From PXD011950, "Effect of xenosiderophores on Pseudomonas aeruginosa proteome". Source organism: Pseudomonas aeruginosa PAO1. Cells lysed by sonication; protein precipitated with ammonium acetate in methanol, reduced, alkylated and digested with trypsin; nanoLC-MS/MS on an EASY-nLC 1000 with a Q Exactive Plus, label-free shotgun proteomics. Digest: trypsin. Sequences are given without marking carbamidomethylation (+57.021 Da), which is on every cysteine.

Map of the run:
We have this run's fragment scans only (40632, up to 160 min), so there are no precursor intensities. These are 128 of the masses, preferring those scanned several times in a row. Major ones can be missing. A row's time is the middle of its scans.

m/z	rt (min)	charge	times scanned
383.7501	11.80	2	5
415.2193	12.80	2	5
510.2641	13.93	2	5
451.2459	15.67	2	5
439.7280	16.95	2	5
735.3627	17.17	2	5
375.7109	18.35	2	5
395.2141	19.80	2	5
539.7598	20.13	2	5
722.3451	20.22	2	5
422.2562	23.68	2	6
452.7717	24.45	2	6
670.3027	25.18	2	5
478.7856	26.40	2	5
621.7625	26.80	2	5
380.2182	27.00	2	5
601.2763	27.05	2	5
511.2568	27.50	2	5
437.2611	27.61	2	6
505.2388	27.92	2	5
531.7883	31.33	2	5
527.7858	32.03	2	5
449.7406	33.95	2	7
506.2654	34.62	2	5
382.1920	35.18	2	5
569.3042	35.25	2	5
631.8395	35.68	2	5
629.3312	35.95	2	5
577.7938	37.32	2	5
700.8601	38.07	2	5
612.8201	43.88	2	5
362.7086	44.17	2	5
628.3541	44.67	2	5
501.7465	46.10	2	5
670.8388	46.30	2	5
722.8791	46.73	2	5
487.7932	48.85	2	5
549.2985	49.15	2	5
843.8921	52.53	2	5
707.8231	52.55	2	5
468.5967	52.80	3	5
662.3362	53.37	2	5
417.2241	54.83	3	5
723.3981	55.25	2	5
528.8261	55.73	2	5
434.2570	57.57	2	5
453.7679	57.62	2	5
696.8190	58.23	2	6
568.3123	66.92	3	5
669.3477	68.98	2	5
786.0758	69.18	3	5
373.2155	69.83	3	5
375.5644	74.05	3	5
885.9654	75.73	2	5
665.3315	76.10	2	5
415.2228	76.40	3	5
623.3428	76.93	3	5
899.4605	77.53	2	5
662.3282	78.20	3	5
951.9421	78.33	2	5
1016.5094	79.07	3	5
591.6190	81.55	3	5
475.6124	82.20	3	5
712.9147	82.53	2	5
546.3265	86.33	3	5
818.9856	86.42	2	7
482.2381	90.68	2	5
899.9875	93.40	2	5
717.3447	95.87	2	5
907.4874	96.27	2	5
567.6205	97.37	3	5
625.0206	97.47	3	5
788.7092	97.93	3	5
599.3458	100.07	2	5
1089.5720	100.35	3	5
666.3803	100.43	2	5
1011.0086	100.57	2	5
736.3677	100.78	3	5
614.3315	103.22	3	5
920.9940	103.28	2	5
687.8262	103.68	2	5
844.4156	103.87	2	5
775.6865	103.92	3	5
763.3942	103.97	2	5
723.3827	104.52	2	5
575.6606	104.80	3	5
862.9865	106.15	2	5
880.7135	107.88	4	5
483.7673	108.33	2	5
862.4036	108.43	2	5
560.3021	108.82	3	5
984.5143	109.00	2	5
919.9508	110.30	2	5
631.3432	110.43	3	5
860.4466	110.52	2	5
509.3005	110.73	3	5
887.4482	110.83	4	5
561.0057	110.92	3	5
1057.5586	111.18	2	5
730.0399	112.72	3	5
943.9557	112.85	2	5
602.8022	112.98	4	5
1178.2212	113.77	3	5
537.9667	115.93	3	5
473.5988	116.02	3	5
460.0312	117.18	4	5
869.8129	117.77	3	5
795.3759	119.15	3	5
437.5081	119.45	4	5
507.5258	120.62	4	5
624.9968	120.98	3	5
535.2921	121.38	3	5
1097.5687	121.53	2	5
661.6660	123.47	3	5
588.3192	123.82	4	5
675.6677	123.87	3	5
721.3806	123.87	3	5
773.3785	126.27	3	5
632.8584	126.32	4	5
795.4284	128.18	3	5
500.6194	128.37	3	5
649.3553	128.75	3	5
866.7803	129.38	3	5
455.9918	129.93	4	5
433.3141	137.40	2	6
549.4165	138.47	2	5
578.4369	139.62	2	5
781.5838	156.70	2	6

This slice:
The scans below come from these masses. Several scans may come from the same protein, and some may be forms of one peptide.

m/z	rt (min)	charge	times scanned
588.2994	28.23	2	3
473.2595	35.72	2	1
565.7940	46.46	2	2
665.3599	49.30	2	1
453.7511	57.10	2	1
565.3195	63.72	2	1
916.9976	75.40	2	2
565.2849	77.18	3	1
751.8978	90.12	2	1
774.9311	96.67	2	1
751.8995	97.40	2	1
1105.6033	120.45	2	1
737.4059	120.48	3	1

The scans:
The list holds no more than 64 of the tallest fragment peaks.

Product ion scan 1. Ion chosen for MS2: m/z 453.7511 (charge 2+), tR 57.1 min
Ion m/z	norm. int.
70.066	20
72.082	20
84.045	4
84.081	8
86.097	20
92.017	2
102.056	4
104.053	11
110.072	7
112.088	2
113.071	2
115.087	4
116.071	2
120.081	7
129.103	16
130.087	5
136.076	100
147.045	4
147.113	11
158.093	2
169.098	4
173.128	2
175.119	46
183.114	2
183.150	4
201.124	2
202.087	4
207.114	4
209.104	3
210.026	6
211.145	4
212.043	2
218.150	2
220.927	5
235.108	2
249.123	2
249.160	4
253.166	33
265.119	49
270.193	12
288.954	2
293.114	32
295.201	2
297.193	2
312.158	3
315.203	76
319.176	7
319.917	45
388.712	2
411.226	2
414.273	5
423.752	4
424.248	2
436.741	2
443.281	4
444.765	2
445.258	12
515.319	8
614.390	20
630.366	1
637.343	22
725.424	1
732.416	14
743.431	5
Assignments:
y1 +K 147.11
y2 +A 218.15
y3 +P 315.20
y4 +V 414.27
y5 +T 515.32
y6 +V 614.39
y7 +E 743.43
b2 +YE 293.11
y1-H2O 129.10
y1-NH3 130.09
y2-NH3 201.12
y3-H2O 297.19
y5-H2O^2+ 249.16
y7-H2O 725.42
a2 265.12
internal-PA 169.10
imm. P 70.07
imm. V 72.08
imm. E-H2O 84.05
imm. K-NH3 84.08
imm. E 102.06
imm. Y 136.08
First choice: YEVTVPAK, probability 99%

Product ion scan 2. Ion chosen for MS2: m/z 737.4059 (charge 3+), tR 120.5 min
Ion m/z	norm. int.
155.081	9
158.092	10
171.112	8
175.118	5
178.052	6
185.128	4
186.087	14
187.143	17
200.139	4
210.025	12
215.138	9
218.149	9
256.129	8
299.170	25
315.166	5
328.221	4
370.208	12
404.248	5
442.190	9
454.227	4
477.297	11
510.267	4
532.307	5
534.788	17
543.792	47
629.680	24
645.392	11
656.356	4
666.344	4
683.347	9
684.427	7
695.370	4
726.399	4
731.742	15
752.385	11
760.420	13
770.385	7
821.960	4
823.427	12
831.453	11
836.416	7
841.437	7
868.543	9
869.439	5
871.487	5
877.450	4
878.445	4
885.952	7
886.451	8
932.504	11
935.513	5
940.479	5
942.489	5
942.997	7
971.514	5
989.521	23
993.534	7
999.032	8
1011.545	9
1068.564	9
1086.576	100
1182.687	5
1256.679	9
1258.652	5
Assignments:
y2 +AK 218.15
y4 +SV 404.25
y5 +Q 532.31
y6 +L 645.39
y7 +D 760.42
y8 +A 831.45
y9 +T 932.50
y10 +G 989.52
y11 +P 1086.58
y11^2+ 543.79
y13 +GL 1256.68
b2 +NA 186.09
b3 +L 299.17
b4 +A 370.21
b9 841.44
b11 +LG 1011.55
y2-H2O 200.14
y10-H2O 971.51
y11-H2O 1068.56
y11-H2O^2+ 534.79
b7-NH3 666.34
b8-H2O 752.39
b9-H2O 823.43
b11-H2O 993.53
a2 158.09
internal-PG 155.08
internal-LG 171.11
internal-AL 185.13
internal-PGT 256.13
internal-QSV 315.17
internal-PGTAD 442.19
First choice: NALALEASALGLPGTADLQSVAK, probability 99%

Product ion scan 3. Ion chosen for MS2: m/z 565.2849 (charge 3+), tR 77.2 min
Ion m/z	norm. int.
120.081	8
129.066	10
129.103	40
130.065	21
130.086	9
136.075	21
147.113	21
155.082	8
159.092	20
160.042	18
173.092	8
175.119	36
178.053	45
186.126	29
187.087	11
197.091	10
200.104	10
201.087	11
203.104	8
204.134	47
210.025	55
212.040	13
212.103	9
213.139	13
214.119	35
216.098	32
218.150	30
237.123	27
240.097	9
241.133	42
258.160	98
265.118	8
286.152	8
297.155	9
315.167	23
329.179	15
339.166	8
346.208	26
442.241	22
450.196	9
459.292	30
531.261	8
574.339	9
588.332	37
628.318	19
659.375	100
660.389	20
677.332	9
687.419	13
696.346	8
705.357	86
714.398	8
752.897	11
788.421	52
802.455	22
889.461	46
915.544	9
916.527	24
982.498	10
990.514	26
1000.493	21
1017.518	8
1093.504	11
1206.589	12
Assignments:
y1 +K 147.11
y2 +A 218.15
y3 +Q 346.21
y4 +L 459.29
y5 +E 588.33
y6 +A 659.38
y7 +E 788.42
y8 +T 889.46
y9 +Q 1017.52
b2 +VN 214.12
b3 +T 315.17
b6 +YAQ 677.33
y1-H2O 129.10
y1-NH3 130.09
y3-NH3 329.18
y5-NH3^2+ 286.15
y9-NH3 1000.49
b2-NH3 197.09
b3-H2O 297.16
b5-H2O 531.26
a2 186.13
internal-NTYA 450.20
imm. Y 136.08
First choice: VNTYAQQTEAELQAK, probability 99%

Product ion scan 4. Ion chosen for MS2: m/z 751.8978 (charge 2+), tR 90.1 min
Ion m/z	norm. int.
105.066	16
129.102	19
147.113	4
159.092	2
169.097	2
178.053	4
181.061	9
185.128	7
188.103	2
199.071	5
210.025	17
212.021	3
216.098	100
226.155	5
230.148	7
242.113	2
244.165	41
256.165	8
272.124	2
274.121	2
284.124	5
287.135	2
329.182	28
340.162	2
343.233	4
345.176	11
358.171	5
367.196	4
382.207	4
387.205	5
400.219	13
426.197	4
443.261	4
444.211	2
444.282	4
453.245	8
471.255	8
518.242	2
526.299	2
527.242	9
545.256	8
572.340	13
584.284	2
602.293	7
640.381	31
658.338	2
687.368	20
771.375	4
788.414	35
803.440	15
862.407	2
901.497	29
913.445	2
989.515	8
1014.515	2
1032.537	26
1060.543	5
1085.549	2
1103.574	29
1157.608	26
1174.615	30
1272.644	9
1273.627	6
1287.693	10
Assignments:
y1 +K 147.11
y2 +P 244.17
y3 +V 343.23
y4 +T 444.28
y6 +GA 572.34
y7 +N(deam) 687.37
y8 +T 788.41
y9 +L 901.50
y10 +M 1032.54
y11 +A 1103.57
y12 +A 1174.62
y13 +I 1287.69
b2 +SQ 216.10
b3 +I 329.18
b4 +A 400.22
b5 +A 471.26
b6 +M 602.29
y1-H2O 129.10
y2-H2O 226.16
b2-NH3 199.07
b4-H2O 382.21
b5-H2O 453.25
b6-H2O 584.28
b9-H2O 913.45
a2 188.10
a5 443.26
internal-IA 185.13
internal-IAA 256.17
internal-AAM 274.12
internal-IAAM 387.21
First choice: SQIAAMLTN(deam)GATVPK, probability 99%

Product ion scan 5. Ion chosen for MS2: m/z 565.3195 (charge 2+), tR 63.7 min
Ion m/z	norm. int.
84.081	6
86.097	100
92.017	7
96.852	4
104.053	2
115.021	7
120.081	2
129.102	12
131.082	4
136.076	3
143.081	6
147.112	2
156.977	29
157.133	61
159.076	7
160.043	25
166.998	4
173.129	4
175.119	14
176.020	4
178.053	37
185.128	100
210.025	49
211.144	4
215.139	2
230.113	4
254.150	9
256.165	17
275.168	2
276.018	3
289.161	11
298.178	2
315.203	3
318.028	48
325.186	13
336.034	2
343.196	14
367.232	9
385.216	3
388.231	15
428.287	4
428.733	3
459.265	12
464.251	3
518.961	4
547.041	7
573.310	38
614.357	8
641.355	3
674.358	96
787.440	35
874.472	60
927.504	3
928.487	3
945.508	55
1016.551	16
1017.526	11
Assignments:
y1 +R 175.12
y2 +N 289.16
y3 +V 388.23
y4 +A 459.27
y5 +N 573.31
y6 +T 674.36
y7 +L 787.44
y8 +S 874.47
y9 +A 945.51
y10 +A 1016.55
b2 +LA 185.13
b3 +A 256.17
b4 +S 343.20
y7-H2O^2+ 385.22
y8-H2O^2+ 428.73
y9-H2O 927.50
y9-NH3 928.49
y9-H2O^2+ 464.25
b4-H2O 325.19
a2 157.13
a4 315.20
internal-AS-CO 131.08
internal-AA 143.08
internal-AS 159.08
internal-LT 215.14
internal-AAS 230.11
imm. L/I 86.10
First choice: LAASLTNAVNR, probability 99%

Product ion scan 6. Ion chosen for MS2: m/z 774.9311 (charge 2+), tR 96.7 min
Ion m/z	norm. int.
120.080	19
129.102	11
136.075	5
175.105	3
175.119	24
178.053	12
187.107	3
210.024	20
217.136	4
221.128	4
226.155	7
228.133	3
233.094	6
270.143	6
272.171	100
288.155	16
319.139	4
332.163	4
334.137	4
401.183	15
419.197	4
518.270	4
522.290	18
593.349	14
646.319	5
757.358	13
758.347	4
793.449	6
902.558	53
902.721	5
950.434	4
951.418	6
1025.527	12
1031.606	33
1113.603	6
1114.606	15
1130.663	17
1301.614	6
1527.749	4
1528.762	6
Assignments:
y1 +R 175.12
y5 593.35
y8 +PVL 902.56
y9 +E 1031.61
y10 +V 1130.66
b2 +SV 187.11
b3 +T 288.16
b4 +M 419.20
b5 +V 518.27
b3-H2O 270.14
b4-H2O 401.18
internal-VTM 332.16
First choice: SVTMVEPVLPAHLR, probability 99%

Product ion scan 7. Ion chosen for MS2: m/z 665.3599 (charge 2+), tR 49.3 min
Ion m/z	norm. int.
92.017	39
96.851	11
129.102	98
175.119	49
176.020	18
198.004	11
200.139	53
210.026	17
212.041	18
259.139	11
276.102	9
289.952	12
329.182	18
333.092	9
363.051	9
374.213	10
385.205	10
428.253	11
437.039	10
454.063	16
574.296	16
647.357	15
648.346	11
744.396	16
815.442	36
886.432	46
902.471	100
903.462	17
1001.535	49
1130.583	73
Assignments:
y1 +R 175.12
y3 +AQ 374.21
y5 +AE 574.30
y7 +AV 744.40
y8 +A 815.44
y9 +S 902.47
y10 +V 1001.54
y11 +E 1130.58
b2 +AK 200.14
b3 +E 329.18
b4 +V 428.25
First choice: AKEVSAAVAEAQR, probability 99%

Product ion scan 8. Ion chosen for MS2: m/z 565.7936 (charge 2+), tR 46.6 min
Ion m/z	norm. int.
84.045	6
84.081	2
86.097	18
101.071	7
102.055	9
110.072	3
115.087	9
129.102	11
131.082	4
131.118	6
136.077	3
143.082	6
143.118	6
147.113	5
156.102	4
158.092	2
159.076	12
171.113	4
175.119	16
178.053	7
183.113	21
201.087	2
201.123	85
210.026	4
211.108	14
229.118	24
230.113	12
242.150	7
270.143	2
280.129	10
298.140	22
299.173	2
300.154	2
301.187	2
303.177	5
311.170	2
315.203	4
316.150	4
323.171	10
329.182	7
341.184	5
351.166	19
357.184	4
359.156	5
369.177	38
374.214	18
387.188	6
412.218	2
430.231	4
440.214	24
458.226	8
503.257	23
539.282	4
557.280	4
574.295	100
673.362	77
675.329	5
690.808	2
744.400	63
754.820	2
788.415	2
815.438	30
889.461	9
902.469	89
Against scan 7, the neutral mass is about 199.13 Da lighter. Recurring here: that scan's y1, y3, y5, y7, y8 and y9. Moved by the same mass: that scan's b4 to 229.12 (b2 here).
Assignments:
y1 +R 175.12
y2 +Q 303.18
y3 +A 374.21
y4 +E 503.26
y5 +A 574.30
y6 +V 673.36
y7 +A 744.40
y8 +A 815.44
y9 +S 902.47
b2 +EV 229.12
b3 +S 316.15
b4 +A 387.19
b5 +A 458.23
y1-NH3 158.09
b2-H2O 211.11
b3-H2O 298.14
b4-H2O 369.18
b5-H2O 440.21
b6-H2O 539.28
a1 102.06
a2 201.12
a5 430.23
precursor-NH3^2+ 557.28
internal-AA-CO 115.09
internal-SA-CO 131.08
internal-AA 143.08
internal-AV-CO 143.12
internal-SA 159.08
internal-AV 171.11
internal-AE 201.09
internal-SAA 230.11
internal-AAV 242.15
internal-VAE 300.15
internal-VSAA 329.18
imm. E-H2O 84.05
imm. Q 101.07
First choice: EVSAAVAEAQR, probability 99%

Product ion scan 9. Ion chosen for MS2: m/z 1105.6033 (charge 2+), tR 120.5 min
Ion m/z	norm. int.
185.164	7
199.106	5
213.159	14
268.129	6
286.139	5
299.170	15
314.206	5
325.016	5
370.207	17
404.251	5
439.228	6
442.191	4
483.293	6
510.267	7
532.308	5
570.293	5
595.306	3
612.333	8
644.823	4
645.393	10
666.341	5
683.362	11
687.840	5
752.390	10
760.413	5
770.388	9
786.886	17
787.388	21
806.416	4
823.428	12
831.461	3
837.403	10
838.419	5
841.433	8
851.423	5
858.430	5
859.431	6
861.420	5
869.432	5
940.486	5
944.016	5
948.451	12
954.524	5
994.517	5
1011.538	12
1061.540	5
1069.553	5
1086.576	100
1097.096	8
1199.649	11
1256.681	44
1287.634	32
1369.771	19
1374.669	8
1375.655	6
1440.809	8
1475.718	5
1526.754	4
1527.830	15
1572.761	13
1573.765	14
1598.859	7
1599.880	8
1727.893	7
The same neutral mass as scan 2, at another charge and at about the same time. Shared peaks include scan 2's b11, y4, y5, y6, y7, y8, y11 and y13.
Assignments:
y4 404.25
y5 +Q 532.31
y6 +L 645.39
y7 +D 760.41
y8 +A 831.46
y11 +PGT 1086.58
y12 +L 1199.65
y13 +G 1256.68
y14 +L 1369.77
y15 +A 1440.81
y16 +S 1527.83
y17 +A 1598.86
y18 +E 1727.89
b3 +NAL 299.17
b4 +A 370.21
b5 +L 483.29
b6 +E 612.33
b7 +A 683.36
b9 +SA 841.43
b10 +L 954.52
b11 +G 1011.54
y11-NH3 1069.55
b6-NH3 595.31
b7-NH3 666.34
b8-H2O 752.39
b9-H2O 823.43
b11-NH3 994.52
precursor-NH3^2+ 1097.10
internal-PGTAD 442.19
First choice: NALALEASALGLPGTADLQSVAK, probability 99%

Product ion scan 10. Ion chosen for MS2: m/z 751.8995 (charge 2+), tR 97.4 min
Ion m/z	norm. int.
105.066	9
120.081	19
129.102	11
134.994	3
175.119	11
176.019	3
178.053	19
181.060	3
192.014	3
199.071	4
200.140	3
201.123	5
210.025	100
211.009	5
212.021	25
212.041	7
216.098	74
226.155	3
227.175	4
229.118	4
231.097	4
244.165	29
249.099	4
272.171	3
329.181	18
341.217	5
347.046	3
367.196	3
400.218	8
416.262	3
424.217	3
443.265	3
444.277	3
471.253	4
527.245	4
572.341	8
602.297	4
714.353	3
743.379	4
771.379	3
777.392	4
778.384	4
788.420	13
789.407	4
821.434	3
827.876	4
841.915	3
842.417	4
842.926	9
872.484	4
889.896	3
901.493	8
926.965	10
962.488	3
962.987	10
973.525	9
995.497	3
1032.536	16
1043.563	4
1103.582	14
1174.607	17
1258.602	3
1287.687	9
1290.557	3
Same precursor as scan 4, but 7 min later. The peaks in common include scan 4's y4, y6, y8, y9, y10, y11, y12 and y13.
Assignments:
y2 +PK 244.17
y4 +TV 444.28
y6 +GA 572.34
y8 +TN(deam) 788.42
y9 +L 901.49
y10 +M 1032.54
y11 +A 1103.58
y12 +A 1174.61
y13 +I 1287.69
b2 +SQ 216.10
b3 +I 329.18
b4 +A 400.22
b5 +A 471.25
b6 +M 602.30
y1-H2O 129.10
y2-H2O 226.16
y8-NH3 771.38
b2-NH3 199.07
precursor-NH3^2+ 743.38
First choice: SQIAAMLTN(deam)GATVPK, probability 95%

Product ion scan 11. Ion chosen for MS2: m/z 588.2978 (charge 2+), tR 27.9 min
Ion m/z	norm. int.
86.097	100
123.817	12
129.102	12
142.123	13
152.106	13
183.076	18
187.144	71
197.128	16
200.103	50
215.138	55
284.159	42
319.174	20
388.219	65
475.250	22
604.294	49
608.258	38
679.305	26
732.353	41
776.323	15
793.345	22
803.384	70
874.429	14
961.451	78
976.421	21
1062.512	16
Assignments:
y4 388.22
y5 +S 475.25
y6 +E 604.29
y7 +Q 732.35
y8 +A 803.38
y9 +A 874.43
y10 +S 961.45
y11 +T 1062.51
b2 +LT 215.14
y1-H2O 129.10
b2-H2O 197.13
b3-H2O 284.16
a2 187.14
internal-AQ 200.10
imm. L/I 86.10
First choice: LTSAAQESPSGK, probability 99%

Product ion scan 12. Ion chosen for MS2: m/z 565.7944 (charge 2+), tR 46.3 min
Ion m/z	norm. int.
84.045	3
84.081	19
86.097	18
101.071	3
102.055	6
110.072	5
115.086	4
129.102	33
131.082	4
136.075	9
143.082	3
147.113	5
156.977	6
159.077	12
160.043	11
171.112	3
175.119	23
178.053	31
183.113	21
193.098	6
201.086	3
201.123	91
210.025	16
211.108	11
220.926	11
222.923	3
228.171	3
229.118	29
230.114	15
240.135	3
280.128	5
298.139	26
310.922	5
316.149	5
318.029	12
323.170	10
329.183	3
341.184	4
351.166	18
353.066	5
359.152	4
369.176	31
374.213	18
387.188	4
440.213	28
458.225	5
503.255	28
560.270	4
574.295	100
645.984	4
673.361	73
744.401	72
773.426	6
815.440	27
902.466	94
Same precursor as scan 8 and at about the same time. Recurring here: that scan's y1, y3, y4, y5, y6, y7, y8 and y9.
Assignments:
y1 +R 175.12
y3 +AQ 374.21
y4 +E 503.26
y5 +A 574.30
y6 +V 673.36
y7 +A 744.40
y8 +A 815.44
y9 +S 902.47
b2 +EV 229.12
b3 +S 316.15
b4 +A 387.19
b5 +A 458.23
b2-H2O 211.11
b3-H2O 298.14
b4-H2O 369.18
b5-H2O 440.21
a1 102.06
a2 201.12
internal-AA-CO 115.09
internal-SA-CO 131.08
internal-AA 143.08
internal-SA 159.08
internal-AV 171.11
internal-AE 201.09
internal-SAA 230.11
internal-VSAA 329.18
imm. E-H2O 84.05
imm. Q 101.07
First choice: EVSAAVAEAQR, probability 99%

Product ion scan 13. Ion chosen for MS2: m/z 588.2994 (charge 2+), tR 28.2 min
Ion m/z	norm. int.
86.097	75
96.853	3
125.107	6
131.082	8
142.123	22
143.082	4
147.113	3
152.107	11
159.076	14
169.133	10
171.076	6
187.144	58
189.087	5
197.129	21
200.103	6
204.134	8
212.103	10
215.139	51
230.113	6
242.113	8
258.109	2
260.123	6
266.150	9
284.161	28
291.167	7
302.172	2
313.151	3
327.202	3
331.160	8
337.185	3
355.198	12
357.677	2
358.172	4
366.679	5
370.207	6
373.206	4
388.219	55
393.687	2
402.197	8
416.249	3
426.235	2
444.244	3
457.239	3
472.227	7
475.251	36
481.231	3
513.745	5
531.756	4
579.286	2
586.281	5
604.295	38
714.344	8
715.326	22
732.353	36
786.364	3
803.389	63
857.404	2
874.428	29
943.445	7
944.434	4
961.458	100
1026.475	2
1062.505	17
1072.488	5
The same precursor as scan 11 and at about the same time. The peaks in common include that scan's y4, y5, y6, y7, y8, y9, y10 and y11.
Assignments:
y1 +K 147.11
y2 +G 204.13
y3 +S 291.17
y4 +P 388.22
y5 +S 475.25
y6 +E 604.30
y7 +Q 732.35
y7^2+ 366.68
y8 +A 803.39
y8^2+ 402.20
y9 +A 874.43
y10 +S 961.46
y10^2+ 481.23
y11 +T 1062.51
y11^2+ 531.76
b2 +LT 215.14
b3 +S 302.17
b4 +A 373.21
b5 +A 444.24
y4-H2O 370.21
y5-H2O 457.24
y6-H2O 586.28
y7-H2O 714.34
y7-NH3 715.33
y7-H2O^2+ 357.68
y8-NH3 786.36
y8-NH3^2+ 393.69
y9-NH3 857.40
y10-H2O 943.45
y10-NH3 944.43
y10-H2O^2+ 472.23
b2-H2O 197.13
b3-H2O 284.16
b4-H2O 355.20
b5-H2O 426.24
a2 187.14
a5 416.25
internal-SA-CO 131.08
internal-AA 143.08
internal-SA 159.08
internal-TS-H2O 171.08
internal-TS 189.09
internal-AQ 200.10
internal-SAA-H2O 212.10
internal-SAA 230.11
internal-PSG 242.11
internal-QE 258.11
internal-TSA 260.12
internal-TSAA 331.16
internal-SAAQ 358.17
imm. L/I 86.10
First choice: LTSAAQESPSGK, probability 99%

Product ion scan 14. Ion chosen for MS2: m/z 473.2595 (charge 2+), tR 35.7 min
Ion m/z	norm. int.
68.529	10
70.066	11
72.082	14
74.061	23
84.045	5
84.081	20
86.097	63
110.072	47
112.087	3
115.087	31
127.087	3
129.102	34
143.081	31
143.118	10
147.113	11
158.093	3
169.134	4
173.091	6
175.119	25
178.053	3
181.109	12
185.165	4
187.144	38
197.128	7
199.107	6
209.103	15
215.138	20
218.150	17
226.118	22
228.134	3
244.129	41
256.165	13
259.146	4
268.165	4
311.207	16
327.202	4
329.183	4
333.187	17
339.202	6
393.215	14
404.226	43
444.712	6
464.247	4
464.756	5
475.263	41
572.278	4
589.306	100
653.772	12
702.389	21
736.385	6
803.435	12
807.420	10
Assignments:
y1 +R 175.12
y3 +TG 333.19
y4 +A 404.23
y5 +A 475.26
y6 +N 589.31
y7 +L 702.39
y8 +T 803.44
b2 +AA 143.08
b3 +T 244.13
y1-NH3 158.09
y6-NH3 572.28
y8-H2O^2+ 393.22
b3-H2O 226.12
b4-H2O 339.20
a2 115.09
internal-AT 173.09
internal-TL-CO 187.14
internal-TL-H2O 197.13
internal-TL 215.14
internal-LN 228.13
internal-TLN 329.18
imm. T 74.06
imm. L/I 86.10
imm. R-NH3 112.09
First choice: AATLNAATGR, probability 99%

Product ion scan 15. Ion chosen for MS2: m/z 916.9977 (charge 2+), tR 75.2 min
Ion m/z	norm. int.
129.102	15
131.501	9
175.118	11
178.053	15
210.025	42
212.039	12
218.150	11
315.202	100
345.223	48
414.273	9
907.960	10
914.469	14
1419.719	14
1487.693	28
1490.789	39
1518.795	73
Compared with scan 1, the neutral mass is about 926.49 Da heavier. Shared peaks include scan 1's y2, y3 and y4.
Assignments:
y2 +AK 218.15
y3 +P 315.20
y4 +V 414.27
b14 1419.72
b15 +V 1518.80
y1-H2O 129.10
a15 1490.79
First choice: AATLNAATGRYEVTVPAK, probability 60%

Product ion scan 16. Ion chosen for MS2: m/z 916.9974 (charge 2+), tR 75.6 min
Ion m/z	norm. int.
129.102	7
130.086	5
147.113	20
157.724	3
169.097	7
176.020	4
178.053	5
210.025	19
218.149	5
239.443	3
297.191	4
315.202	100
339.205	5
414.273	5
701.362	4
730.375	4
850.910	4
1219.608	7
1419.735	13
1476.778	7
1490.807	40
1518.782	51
Against scan 1, the neutral mass is about 926.49 Da heavier. The peaks in common include scan 1's y1, y2, y3 and y4. Shifted by that mass: that scan's b2 to 1219.61 (b12 here).
Assignments:
y1 +K 147.11
y2 +A 218.15
y3 +P 315.20
y4 +V 414.27
y14 1476.78
b12 1219.61
b14 +VT 1419.74
b15 +V 1518.78
y1-H2O 129.10
y1-NH3 130.09
y3-H2O 297.19
y14-NH3^2+ 730.38
b4-H2O 339.21
b14-H2O^2+ 701.36
internal-PA 169.10
First choice: AATLNAATGRYEVTVPAK, probability 90%

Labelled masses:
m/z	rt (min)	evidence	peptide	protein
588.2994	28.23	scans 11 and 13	LTSAAQESPSGK	Pyocin protein (Q9HXE0)
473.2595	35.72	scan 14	AATLNAATGR	Pyocin protein (Q9HXE0)
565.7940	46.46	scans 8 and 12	EVSAAVAEAQR	Pyocin protein (Q9HXE0)
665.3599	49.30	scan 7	AKEVSAAVAEAQR	Pyocin protein (Q9HXE0)
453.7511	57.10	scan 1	YEVTVPAK	Pyocin protein (Q9HXE0)
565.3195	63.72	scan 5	LAASLTNAVNR	Pyocin protein (Q9HXE0)
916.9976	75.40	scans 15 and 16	AATLNAATGRYEVTVPAK	Pyocin protein (Q9HXE0)
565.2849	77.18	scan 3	VNTYAQQTEAELQAK	Pyocin protein (Q9HXE0)
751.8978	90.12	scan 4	SQIAAMLTN(deam)GATVPK	Pyocin protein (Q9HXE0)
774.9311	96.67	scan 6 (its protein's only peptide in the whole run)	SVTMVEPVLPAHLR	Lipoprotein (Q9HWX0) (rests on one peptide)
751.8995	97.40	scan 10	SQIAAMLTN(deam)GATVPK	Pyocin protein (Q9HXE0)
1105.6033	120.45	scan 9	NALALEASALGLPGTADLQSVAK	Pyocin protein (Q9HXE0)
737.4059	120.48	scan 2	NALALEASALGLPGTADLQSVAK	Pyocin protein (Q9HXE0)

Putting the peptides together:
- Scans 1, 2, 3, 4, 5, 7, 8, 9, 10, 11, 12, 13, 14 and 16: 10 peptides of Pyocin protein (PA3866, Q9HXE0). These scans cover residues 377-404, 453-463, 502-524, 535-561 and 567-584 of its 764 residues. Scan 15 may belong here too.